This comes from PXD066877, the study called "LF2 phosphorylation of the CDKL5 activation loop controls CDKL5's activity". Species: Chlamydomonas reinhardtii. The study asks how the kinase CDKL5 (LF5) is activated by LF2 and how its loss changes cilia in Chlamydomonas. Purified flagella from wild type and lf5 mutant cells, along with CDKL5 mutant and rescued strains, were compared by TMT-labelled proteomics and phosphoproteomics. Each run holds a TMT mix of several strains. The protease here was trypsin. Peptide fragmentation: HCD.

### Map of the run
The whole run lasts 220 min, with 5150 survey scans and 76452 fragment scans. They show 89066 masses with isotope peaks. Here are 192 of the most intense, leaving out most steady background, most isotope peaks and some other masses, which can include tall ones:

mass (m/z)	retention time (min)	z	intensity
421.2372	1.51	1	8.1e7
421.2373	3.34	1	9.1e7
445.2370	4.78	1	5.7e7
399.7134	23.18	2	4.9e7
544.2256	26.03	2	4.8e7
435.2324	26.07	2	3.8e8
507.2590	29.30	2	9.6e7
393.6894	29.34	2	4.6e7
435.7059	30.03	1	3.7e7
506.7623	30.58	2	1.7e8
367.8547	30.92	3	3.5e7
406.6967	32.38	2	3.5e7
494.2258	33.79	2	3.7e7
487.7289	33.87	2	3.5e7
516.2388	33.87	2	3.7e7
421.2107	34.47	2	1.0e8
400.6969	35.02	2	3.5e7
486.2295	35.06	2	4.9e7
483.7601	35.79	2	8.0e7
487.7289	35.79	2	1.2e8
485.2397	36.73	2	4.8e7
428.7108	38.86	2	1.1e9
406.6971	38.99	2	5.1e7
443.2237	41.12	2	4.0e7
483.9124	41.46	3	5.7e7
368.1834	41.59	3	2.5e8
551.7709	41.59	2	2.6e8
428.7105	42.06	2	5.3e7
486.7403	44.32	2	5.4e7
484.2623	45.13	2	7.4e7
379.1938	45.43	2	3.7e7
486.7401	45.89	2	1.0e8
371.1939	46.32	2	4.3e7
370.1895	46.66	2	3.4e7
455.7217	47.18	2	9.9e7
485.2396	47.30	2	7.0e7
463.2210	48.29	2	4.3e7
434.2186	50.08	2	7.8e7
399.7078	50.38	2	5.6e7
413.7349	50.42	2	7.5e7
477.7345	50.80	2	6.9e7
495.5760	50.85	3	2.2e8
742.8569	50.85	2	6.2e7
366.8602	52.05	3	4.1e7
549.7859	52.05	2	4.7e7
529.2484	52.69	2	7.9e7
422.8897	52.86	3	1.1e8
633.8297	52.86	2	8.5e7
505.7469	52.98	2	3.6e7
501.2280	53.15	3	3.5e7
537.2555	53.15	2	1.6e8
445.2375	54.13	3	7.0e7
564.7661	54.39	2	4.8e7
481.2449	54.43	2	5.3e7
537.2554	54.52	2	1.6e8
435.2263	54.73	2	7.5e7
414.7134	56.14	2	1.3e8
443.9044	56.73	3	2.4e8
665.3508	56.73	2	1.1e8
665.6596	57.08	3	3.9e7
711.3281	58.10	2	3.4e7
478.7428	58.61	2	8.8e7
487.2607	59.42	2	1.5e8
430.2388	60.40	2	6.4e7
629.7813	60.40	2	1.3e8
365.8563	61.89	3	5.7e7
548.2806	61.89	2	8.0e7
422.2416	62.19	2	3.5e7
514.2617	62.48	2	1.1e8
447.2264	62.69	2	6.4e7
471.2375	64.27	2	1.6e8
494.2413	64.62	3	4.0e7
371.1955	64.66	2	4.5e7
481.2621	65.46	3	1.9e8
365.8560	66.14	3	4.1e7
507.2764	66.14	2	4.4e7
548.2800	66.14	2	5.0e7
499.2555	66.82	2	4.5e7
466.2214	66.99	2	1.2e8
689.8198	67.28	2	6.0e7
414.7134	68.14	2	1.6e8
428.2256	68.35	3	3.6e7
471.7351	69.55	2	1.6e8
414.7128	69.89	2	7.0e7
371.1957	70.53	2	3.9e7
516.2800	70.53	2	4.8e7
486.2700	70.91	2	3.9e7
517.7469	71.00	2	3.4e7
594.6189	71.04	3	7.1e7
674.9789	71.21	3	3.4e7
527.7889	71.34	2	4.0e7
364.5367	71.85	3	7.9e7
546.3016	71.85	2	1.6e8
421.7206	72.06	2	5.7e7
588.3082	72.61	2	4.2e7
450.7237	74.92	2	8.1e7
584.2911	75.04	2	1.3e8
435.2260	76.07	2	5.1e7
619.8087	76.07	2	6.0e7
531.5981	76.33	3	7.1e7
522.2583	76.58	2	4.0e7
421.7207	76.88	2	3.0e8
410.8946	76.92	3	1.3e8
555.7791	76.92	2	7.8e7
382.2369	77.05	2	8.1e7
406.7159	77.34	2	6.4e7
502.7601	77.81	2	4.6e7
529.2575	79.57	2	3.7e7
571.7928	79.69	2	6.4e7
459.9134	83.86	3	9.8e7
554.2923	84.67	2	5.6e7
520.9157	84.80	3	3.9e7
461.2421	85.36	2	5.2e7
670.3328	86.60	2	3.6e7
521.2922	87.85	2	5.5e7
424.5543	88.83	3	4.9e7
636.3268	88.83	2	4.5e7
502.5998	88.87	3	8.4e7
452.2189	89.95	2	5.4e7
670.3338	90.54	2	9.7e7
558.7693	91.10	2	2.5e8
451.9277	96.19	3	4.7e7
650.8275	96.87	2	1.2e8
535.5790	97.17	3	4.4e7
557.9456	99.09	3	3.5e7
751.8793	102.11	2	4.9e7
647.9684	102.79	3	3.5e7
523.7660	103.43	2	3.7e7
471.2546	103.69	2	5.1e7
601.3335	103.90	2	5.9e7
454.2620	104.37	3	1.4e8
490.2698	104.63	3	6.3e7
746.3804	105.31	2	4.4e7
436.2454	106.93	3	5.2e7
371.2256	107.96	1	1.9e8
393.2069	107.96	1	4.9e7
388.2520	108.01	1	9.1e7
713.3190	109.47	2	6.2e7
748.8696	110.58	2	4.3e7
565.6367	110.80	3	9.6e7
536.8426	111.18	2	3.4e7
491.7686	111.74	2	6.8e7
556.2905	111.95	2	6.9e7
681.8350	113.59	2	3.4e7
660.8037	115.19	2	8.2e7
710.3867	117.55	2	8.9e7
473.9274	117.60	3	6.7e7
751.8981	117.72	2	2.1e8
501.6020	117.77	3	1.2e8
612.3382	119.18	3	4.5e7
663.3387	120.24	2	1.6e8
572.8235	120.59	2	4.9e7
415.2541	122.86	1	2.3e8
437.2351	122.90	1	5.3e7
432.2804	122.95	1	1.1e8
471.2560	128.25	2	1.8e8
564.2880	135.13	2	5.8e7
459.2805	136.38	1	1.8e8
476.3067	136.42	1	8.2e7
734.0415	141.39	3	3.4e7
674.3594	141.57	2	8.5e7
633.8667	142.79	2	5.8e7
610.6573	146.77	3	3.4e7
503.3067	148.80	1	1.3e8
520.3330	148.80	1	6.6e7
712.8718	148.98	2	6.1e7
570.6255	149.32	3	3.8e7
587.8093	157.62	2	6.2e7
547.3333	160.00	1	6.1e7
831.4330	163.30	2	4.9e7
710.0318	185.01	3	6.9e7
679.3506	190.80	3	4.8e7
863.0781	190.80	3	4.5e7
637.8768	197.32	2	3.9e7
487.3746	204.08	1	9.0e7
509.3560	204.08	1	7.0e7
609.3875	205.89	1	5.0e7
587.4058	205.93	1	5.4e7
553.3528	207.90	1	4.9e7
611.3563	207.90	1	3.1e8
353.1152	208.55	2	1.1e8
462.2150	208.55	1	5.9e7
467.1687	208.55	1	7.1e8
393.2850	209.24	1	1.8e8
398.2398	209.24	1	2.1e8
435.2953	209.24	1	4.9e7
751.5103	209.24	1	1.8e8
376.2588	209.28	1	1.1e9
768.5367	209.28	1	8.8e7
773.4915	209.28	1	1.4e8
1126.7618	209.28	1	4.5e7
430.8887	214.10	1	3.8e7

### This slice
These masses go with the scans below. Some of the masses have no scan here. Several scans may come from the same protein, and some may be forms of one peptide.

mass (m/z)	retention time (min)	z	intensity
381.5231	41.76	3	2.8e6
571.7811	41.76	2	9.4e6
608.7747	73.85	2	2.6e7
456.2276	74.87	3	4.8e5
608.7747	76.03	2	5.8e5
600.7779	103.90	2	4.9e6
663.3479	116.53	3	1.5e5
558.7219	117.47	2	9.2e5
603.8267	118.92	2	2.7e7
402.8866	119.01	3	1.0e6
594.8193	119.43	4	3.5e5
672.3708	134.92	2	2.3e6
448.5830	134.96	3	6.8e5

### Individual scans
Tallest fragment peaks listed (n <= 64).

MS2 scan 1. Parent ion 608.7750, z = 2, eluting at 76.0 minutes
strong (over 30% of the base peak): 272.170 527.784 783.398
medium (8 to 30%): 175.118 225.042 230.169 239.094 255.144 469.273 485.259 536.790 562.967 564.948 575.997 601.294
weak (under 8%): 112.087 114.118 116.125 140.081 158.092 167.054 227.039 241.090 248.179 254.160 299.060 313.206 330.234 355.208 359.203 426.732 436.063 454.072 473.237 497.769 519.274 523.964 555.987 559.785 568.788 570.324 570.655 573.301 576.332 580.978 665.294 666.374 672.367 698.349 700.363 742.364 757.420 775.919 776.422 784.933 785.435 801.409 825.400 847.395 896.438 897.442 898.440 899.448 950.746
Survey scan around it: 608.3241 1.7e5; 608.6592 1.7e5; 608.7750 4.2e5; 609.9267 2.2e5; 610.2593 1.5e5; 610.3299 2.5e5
ID: [TMT6plex]-M[Oxidation]C[Carbamidomethyl]QVT[Phospho]PR
P(correct): 99%
Ions assigned:
mz,ion
112.087,immonium R-NH3
158.092,y1-NH3
175.118,y1
230.169,whole tag
254.160,y2-H2O
255.144,y2-NH3
272.170,y2
355.208,y3-H3PO4
473.237,b2-CH4SO
559.785,parent-H3PO4++
601.294,b3-CH4SO
665.294,b3
700.363,b4-CH4SO
742.364,y6-H3PO4
847.395,b5-H3PO4

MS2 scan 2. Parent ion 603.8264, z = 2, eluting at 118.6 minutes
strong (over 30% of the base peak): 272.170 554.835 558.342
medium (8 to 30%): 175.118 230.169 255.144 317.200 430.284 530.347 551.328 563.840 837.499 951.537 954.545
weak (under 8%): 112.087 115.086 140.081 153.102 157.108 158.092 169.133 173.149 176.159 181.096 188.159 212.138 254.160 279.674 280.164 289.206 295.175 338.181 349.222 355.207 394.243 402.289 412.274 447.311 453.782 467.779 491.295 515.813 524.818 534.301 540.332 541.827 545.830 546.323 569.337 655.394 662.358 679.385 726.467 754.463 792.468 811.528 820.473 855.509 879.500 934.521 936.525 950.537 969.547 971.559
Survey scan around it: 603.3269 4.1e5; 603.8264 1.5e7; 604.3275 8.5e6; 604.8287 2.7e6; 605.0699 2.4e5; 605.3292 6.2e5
ID: [TMT6plex]-SLQPVT[Phospho]PR
P(correct): 99%
Ions assigned:
mz,ion
112.087,immonium R-NH3
157.108,y1-H2O
158.092,y1-NH3
175.118,y1
230.169,whole tag
254.160,y2-H2O
255.144,y2-NH3
272.170,y2
289.206,a1
317.200,b1
355.207,y3-H3PO4
402.289,a2
412.274,b2-H2O
430.284,b2
530.347,a3
540.332,b3-H2O
551.328,y5-H3PO4
554.835,parent-H3PO4++
558.342,b3
655.394,b4
679.385,y6-H3PO4
726.467,a5
754.463,b5
792.468,y7-H3PO4
837.499,b6-H3PO4

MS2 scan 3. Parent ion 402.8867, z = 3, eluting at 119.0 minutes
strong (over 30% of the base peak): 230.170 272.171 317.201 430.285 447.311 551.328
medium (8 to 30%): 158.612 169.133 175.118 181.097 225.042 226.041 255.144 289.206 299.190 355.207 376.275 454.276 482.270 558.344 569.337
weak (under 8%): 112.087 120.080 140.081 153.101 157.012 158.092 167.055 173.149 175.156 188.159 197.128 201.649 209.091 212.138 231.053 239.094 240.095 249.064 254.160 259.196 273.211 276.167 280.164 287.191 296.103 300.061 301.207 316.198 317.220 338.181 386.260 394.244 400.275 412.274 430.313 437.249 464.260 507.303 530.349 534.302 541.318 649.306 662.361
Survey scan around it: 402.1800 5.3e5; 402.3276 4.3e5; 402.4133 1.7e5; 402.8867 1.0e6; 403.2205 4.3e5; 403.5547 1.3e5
Same neutral mass as scan 2, at another charge and at about the same time. The peaks in common include scan 2's b1, b2, b3, y1 and y2.
ID: [TMT6plex]-SLQPVT[Phospho]PR
P(correct): 99%
Ions assigned:
mz,ion
112.087,immonium R-NH3
158.092,y1-NH3
169.133,int. PV-CO
175.118,y1
197.128,int. PV
230.170,whole tag
254.160,y2-H2O
255.144,y2-NH3
272.171,y2
276.167,y5-H3PO4++
289.206,a1
317.201,b1
355.207,y3-H3PO4
412.274,b2-H2O
430.285,b2
454.276,y4-H3PO4
530.349,a3
541.318,b3-NH3
551.328,y5-H3PO4
558.344,b3
649.306,y5

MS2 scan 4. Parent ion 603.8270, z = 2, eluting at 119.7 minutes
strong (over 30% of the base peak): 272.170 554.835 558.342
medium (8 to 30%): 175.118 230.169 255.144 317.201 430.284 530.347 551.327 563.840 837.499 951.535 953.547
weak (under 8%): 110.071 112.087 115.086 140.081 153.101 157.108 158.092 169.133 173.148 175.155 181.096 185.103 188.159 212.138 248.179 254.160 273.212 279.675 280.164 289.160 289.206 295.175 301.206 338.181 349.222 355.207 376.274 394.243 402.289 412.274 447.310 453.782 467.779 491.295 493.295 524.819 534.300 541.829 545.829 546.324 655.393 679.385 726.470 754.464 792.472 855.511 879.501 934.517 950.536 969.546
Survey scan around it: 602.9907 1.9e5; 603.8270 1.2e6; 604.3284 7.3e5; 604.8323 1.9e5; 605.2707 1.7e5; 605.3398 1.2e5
Same neutral mass as scan 3, at another charge. Recurring here: that scan's b1, b2, b3, y1 and y2.
ID: [TMT6plex]-SLQPVT[Phospho]PR
P(correct): 99%
Ions assigned:
mz,ion
112.087,immonium R-NH3
157.108,y1-H2O
158.092,y1-NH3
175.118,y1
230.169,whole tag
254.160,y2-H2O
255.144,y2-NH3
272.170,y2
289.206,a1
317.201,b1
355.207,y3-H3PO4
402.289,a2
412.274,b2-H2O
430.284,b2
530.347,a3
551.327,y5-H3PO4
554.835,parent-H3PO4++
558.342,b3
655.393,b4
679.385,y6-H3PO4
726.470,a5
754.464,b5
792.472,y7-H3PO4
837.499,b6-H3PO4

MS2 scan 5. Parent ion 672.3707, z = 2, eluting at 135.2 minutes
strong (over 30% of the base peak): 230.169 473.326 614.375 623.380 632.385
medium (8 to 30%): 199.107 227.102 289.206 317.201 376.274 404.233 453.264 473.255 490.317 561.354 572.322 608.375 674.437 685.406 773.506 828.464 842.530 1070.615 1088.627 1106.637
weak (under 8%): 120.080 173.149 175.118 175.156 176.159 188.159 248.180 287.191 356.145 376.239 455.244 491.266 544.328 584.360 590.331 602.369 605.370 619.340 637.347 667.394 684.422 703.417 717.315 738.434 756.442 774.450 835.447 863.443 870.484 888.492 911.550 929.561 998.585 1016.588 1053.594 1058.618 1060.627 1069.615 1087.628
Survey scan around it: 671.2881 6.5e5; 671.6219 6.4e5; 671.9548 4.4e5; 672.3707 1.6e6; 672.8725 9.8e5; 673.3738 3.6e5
ID: [TMT6plex]-SSS[Phospho]VLANK[TMT6plex]
P(correct): 99%
Ions assigned:
mz,ion
230.169,whole tag
289.206,a1
317.201,b1
376.239,a2
376.274,y1
404.233,b2
473.255,b3-H3PO4
490.317,y2
544.328,y3-NH3
561.354,y3
572.322,b4-H3PO4
623.380,parent-H3PO4++
674.437,y4
685.406,b5-H3PO4
756.442,b6-H3PO4
773.506,y5
842.530,y6-H3PO4
870.484,b7-H3PO4
929.561,y7-H3PO4

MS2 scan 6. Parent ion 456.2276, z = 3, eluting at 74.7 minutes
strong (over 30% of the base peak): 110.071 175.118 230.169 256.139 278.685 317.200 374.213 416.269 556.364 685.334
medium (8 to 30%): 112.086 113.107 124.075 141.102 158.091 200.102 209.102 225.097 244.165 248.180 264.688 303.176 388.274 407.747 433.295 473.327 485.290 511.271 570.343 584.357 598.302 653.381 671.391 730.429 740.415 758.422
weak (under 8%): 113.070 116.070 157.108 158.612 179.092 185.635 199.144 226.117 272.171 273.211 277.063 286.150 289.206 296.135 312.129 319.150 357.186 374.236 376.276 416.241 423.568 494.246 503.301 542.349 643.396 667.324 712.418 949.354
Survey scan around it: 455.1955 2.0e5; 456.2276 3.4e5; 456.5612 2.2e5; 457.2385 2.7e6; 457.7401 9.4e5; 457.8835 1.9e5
ID: [TMT6plex]-SVS[Phospho]VSSHAQR
P(correct): 75%
Other candidates: [TMT6plex]-SVSVS[Phospho]SHAQR (20%)
The site of the modification is ambiguous.
Ions assigned, assuming the first:
mz,ion
110.071,immonium H
112.086,immonium R-NH3
157.108,y1-H2O
158.091,y1-NH3
175.118,y1
200.102,int. AQ
209.102,int. HA
225.097,int. SH
230.169,whole tag
256.139,y4++
286.150,y2-NH3
289.206,a1
296.135,int. SHA
303.176,y2
312.129,int. SSH
317.200,b1
357.186,y3-NH3
374.213,y3
388.274,a2
416.269,b2
423.568,parent-H3PO4+++
485.290,b3-H3PO4
494.246,y4-NH3
511.271,y4
584.357,b4-H3PO4
598.302,y5
667.324,y6-H2O
671.391,b5-H3PO4
685.334,y6
758.422,b6-H3PO4

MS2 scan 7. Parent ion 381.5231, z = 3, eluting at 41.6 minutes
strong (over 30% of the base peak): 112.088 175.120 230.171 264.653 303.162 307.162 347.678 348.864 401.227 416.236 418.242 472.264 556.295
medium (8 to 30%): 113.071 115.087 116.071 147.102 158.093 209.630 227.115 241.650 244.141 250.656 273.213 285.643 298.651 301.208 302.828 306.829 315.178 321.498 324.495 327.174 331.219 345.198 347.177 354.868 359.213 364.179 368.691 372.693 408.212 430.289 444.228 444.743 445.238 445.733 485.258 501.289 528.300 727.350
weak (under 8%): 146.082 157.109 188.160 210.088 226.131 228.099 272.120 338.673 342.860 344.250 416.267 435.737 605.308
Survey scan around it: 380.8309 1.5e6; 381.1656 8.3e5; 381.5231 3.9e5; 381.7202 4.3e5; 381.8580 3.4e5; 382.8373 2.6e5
ID: [TMT6plex]-ADS[Phospho]AASRR
P(correct): 95%
Ions assigned:
mz,ion
112.088,immonium R-NH3
157.109,y1-H2O
158.093,y1-NH3
175.120,y1
209.630,y3++
230.171,whole tag
273.213,a1
301.208,b1
315.178,y6-H3PO4++
331.219,y2
348.864,parent-H3PO4+++
372.693,y7-H3PO4++
401.227,y3-NH3
416.236,b2
435.737,b7-H3PO4++
472.264,y4-NH3
485.258,b3-H3PO4
556.295,b4-H3PO4

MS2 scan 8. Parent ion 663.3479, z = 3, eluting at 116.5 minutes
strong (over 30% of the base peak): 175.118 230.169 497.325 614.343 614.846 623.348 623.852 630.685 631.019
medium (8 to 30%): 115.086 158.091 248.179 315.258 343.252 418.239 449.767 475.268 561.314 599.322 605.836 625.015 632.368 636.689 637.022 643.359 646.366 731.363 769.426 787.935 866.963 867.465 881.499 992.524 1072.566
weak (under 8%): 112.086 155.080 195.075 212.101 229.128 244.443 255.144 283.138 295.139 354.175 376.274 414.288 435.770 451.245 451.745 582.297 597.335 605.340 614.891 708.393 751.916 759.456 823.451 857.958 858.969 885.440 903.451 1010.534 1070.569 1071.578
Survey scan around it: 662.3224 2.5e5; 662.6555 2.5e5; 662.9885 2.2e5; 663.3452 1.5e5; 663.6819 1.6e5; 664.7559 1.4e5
ID: [TMT6plex]-SGTPAVRPGS[Phospho]AVPGGAAAR
P(correct): 90%
Ions assigned:
mz,ion
112.086,immonium R-NH3
158.091,y1-NH3
175.118,y1
212.101,int. PGG
229.128,y2-NH3
230.169,whole tag
283.138,int. PGGA
354.175,int. PGGAA
449.767,b7++
475.268,b3
561.314,b10-H3PO4++
582.297,y7-NH3
599.322,y7
630.685,parent-H3PO4+++
631.019,parent-H3PO4+++ M+1
643.359,b5
646.366,b12-H3PO4++
708.393,y16-H3PO4++
751.916,b15-H3PO4++
769.426,y9
881.499,b7-NH3
992.524,y12-H3PO4

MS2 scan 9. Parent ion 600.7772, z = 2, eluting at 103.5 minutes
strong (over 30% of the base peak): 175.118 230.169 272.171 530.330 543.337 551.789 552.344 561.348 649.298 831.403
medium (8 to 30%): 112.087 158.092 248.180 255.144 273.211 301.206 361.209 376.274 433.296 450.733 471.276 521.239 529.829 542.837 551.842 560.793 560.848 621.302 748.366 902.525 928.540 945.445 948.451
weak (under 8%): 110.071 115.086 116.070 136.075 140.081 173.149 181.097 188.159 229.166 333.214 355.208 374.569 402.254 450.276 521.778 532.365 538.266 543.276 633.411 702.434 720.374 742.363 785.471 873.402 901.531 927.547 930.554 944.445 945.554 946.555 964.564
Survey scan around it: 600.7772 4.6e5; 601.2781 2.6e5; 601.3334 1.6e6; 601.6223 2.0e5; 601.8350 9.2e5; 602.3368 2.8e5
Compared with scan 1, the neutral mass is about 16.00 Da lighter. Shared peaks include that scan's y1 and y2. Shifted by that mass: scan 1's b3 to 649.298.
ID: [TMT6plex]-MC[Carbamidomethyl]QVT[Phospho]PR
P(correct): 99%
Ions assigned:
mz,ion
112.087,immonium R-NH3
158.092,y1-NH3
175.118,y1
230.169,whole tag
255.144,y2-NH3
272.171,y2
333.214,a1
355.208,y3-H3PO4
361.209,b1
521.239,b2
551.789,parent-H3PO4++
621.302,a3
649.298,b3
720.374,a4
742.363,y6-H3PO4
748.366,b4
831.403,b5-H3PO4

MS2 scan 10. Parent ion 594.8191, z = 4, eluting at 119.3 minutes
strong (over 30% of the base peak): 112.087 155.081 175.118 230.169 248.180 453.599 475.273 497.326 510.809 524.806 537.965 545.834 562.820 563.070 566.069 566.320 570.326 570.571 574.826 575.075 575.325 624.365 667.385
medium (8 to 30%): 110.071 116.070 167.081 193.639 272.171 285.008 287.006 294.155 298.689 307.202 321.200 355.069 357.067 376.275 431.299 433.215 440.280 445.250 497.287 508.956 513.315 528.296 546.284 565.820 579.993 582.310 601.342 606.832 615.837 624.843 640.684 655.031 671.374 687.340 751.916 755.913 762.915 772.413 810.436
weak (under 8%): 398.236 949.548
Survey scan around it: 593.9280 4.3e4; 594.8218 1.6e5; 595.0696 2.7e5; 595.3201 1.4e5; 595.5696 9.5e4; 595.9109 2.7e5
ID: [TMT6plex]-RAPSPGPGVPGRPSS[Phospho]PGPGAIR
P(correct): 80%
Other candidates: [TMT6plex]-RAPSPGPGVPGRPS[Phospho]SPGPGAIR (10%)
The site of the modification is ambiguous.
Ions assigned, assuming the first:
mz,ion
112.087,immonium R-NH3
175.118,y1
193.639,b1++
230.169,whole tag
321.200,b4++
398.236,b6++
440.280,b2-NH3
453.599,b12+++
475.273,b8++
513.315,y5
524.806,b9++
615.837,y13-H3PO4++
624.365,b4-NH3
667.385,y7

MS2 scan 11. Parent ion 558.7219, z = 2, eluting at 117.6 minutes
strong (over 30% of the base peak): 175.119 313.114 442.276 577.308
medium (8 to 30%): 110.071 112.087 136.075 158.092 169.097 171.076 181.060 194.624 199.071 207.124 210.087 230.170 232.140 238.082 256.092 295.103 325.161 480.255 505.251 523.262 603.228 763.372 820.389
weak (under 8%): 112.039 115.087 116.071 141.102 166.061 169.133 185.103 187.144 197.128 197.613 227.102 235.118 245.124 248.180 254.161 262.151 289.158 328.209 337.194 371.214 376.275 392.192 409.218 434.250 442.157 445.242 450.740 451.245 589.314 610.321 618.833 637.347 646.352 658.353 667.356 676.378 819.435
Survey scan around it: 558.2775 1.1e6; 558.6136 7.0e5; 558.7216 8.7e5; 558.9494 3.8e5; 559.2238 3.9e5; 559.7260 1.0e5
ID: [Acetyl]-SS[Phospho]GGEPAFSR
P(correct): 60%
Other candidates: [Acetyl]-S[Phospho]SGGEPAFSR (35%)
The site of the modification is ambiguous.
Ions assigned, assuming the first:
mz,ion
112.087,immonium R-NH3
158.092,y1-NH3
175.119,y1
199.071,b2-H3PO4
245.124,y2-NH3
256.092,b3-H3PO4
262.151,y2
289.158,y5++
313.114,b4-H3PO4
392.192,y3-NH3
409.218,y3
442.157,b5-H3PO4
480.255,y4
577.308,y5
763.372,y7
820.389,y8

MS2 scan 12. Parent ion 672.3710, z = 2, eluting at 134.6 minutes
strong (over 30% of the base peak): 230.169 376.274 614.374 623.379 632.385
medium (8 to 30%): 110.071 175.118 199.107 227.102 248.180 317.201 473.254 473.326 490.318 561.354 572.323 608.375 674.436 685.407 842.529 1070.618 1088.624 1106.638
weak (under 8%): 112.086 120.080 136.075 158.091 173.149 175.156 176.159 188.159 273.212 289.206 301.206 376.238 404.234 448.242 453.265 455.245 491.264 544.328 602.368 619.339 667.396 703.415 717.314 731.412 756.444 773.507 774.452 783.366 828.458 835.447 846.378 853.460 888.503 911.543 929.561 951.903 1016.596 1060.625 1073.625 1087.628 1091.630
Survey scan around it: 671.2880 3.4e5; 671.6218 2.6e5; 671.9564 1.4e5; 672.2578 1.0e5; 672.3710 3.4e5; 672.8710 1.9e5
Same precursor as scan 5. The peaks in common include that scan's b1, b2, y1, y2, y3, y4 and y5.
ID: [TMT6plex]-SSS[Phospho]VLANK[TMT6plex]
P(correct): 99%
Ions assigned:
mz,ion
230.169,whole tag
289.206,a1
317.201,b1
376.238,a2
376.274,y1
404.234,b2
473.254,b3-H3PO4
490.318,y2
544.328,y3-NH3
561.354,y3
572.323,b4-H3PO4
623.379,parent-H3PO4++
674.436,y4
685.407,b5-H3PO4
756.444,b6-H3PO4
773.507,y5
842.529,y6-H3PO4
929.561,y7-H3PO4

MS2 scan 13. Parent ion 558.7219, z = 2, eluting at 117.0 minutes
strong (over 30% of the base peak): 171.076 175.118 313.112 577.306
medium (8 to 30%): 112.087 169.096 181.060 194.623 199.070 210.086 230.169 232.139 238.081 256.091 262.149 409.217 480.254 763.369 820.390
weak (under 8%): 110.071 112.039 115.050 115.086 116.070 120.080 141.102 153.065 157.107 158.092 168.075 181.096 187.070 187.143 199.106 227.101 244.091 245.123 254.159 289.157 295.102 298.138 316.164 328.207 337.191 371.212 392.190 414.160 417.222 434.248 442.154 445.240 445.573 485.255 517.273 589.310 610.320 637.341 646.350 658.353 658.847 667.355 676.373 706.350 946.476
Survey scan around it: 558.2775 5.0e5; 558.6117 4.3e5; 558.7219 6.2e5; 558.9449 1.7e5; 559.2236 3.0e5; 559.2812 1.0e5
ID: [Acetyl]-SS[Phospho]GGEPAFSR
P(correct): 55%
Other candidates: [Acetyl]-S[Phospho]SGGEPAFSR (45%)
The site of the modification is ambiguous.
Ions assigned, assuming the first:
mz,ion
112.087,immonium R-NH3
115.050,int. GG
120.080,immonium F
141.102,int. PA-CO
157.107,y1-H2O
158.092,y1-NH3
169.096,int. PA
175.118,y1
187.070,int. GE
199.070,b2-H3PO4
199.106,int. EP-CO
227.101,int. EP
244.091,int. GGE
245.123,y2-NH3
256.091,b3-H3PO4
262.149,y2
289.157,y5++
298.138,int. EPA
313.112,b4-H3PO4
316.164,int. PAF
392.190,y3-NH3
409.217,y3
442.154,b5-H3PO4
480.254,y4
577.306,y5
706.350,y6
763.369,y7
820.390,y8

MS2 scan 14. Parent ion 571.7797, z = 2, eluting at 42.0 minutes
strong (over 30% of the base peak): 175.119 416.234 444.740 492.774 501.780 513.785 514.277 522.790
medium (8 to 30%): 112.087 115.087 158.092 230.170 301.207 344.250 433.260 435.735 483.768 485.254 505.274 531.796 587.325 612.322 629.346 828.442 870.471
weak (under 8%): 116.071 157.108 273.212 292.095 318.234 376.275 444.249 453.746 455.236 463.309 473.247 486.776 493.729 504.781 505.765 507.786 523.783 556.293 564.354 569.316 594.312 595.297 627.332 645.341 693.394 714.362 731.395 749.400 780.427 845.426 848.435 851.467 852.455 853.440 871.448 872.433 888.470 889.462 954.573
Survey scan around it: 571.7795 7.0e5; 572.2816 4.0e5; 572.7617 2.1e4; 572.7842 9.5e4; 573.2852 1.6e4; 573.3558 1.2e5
ID: [TMT6plex]-ADSAAS[Phospho]RR
P(correct): 45%
Other candidates: [TMT6plex]-ADS[Phospho]AASRR (35%)
The site of the modification is ambiguous.
Ions assigned, assuming the first:
mz,ion
112.087,immonium R-NH3
157.108,y1-H2O
158.092,y1-NH3
175.119,y1
230.170,whole tag
273.212,a1
301.207,b1
416.234,b2
435.735,b7-H3PO4++
485.254,b3-H2O
522.790,parent-H3PO4++
556.293,b4-H2O
627.332,b5-H2O
629.346,y6-H3PO4
645.341,b5
714.362,b6-H3PO4
870.471,b7-H3PO4

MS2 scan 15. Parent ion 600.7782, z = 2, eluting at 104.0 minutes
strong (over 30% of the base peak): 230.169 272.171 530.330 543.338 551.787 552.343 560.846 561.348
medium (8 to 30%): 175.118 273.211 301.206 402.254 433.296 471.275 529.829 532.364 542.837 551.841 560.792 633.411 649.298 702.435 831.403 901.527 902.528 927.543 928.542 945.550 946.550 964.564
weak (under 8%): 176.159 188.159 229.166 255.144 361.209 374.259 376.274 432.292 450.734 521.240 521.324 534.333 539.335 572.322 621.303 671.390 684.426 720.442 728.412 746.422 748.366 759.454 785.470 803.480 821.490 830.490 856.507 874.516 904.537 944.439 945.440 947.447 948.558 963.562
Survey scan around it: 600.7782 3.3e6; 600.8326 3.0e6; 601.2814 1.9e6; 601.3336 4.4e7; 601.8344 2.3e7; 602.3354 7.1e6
The same precursor as scan 9. Recurring here: scan 9's b1, b2, b3, b4, y1 and y2.
ID: [TMT6plex]-MC[Carbamidomethyl]QVT[Phospho]PR
P(correct): 90%
Ions assigned:
mz,ion
175.118,y1
230.169,whole tag
255.144,y2-NH3
272.171,y2
361.209,b1
521.240,b2
551.787,parent-H3PO4++
621.303,a3
649.298,b3
748.366,b4
831.403,b5-H3PO4

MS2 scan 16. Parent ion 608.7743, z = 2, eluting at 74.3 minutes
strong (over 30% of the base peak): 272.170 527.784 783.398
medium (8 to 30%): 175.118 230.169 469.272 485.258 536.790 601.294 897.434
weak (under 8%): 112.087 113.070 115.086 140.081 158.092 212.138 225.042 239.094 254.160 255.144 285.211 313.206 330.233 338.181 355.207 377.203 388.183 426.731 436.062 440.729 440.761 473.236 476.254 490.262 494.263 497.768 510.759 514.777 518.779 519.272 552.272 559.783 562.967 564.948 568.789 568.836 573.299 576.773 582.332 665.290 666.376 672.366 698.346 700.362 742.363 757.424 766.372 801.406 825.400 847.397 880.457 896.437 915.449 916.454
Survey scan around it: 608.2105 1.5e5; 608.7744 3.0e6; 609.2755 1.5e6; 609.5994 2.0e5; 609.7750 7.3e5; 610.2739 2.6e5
Same precursor as scan 1, but 2 min earlier. The peaks in common include scan 1's b3, y1 and y2.
ID: [TMT6plex]-M[Oxidation]C[Carbamidomethyl]QVT[Phospho]PR
P(correct): 99%
Ions assigned:
mz,ion
112.087,immonium R-NH3
158.092,y1-NH3
175.118,y1
230.169,whole tag
254.160,y2-H2O
255.144,y2-NH3
272.170,y2
355.207,y3-H3PO4
377.203,b1
473.236,b2-CH4SO
559.783,parent-H3PO4++
576.773,parent-CH4SO++
582.332,y5-H3PO4
601.294,b3-CH4SO
665.290,b3
700.362,b4-CH4SO
742.363,y6-H3PO4
847.397,b5-H3PO4

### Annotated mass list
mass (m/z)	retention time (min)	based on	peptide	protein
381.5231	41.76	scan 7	[TMT6plex]-ADS[Phospho]AASRR	Uncharacterized protein (A0A2K3DLM1)
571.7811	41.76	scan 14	[TMT6plex]-ADSAAS[Phospho]RR (only a guess)	Uncharacterized protein (A0A2K3DLM1), if the peptide is right
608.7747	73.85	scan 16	[TMT6plex]-M[Oxidation]C[Carbamidomethyl]QVT[Phospho]PR	Uncharacterized protein (A0A2K3DLM1)
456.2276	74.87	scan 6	[TMT6plex]-SVS[Phospho]VSSHAQR (site uncertain)	Uncharacterized protein (A0A2K3DLM1)
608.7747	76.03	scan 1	[TMT6plex]-M[Oxidation]C[Carbamidomethyl]QVT[Phospho]PR	Uncharacterized protein (A0A2K3DLM1)
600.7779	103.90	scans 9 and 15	[TMT6plex]-MC[Carbamidomethyl]QVT[Phospho]PR	Uncharacterized protein (A0A2K3DLM1)
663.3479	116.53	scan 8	[TMT6plex]-SGTPAVRPGS[Phospho]AVPGGAAAR	Uncharacterized protein (A0A2K3DLM1)
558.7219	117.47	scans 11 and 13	[Acetyl]-SS[Phospho]GGEPAFSR (site uncertain)	Uncharacterized protein (A0A2K3DLM1)
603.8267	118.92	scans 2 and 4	[TMT6plex]-SLQPVT[Phospho]PR	Uncharacterized protein (A0A2K3DLM1)
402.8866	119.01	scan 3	[TMT6plex]-SLQPVT[Phospho]PR	Uncharacterized protein (A0A2K3DLM1)
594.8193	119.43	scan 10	[TMT6plex]-RAPSPGPGVPGRPSS[Phospho]PGPGAIR (site uncertain)	Uncharacterized protein (A0A2K3DLM1)
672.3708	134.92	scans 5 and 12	[TMT6plex]-SSS[Phospho]VLANK[TMT6plex]	Uncharacterized protein (A0A2K3DLM1)
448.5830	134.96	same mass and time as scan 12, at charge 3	[TMT6plex]-SSS[Phospho]VLANK[TMT6plex]	Uncharacterized protein (A0A2K3DLM1)

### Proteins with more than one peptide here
- Scans 1, 2, 3, 4, 5, 6, 7, 8, 9, 10, 11, 12, 13, 15 and 16: 8 peptides of Uncharacterized protein (CHLRE_07g354850v5, A0A2K3DLM1). These scans cover residues 2-21, 389-396, 404-444, 966-972, 1064-1071 and 1166-1173 of its 1405 residues. Scan 14 may belong here too.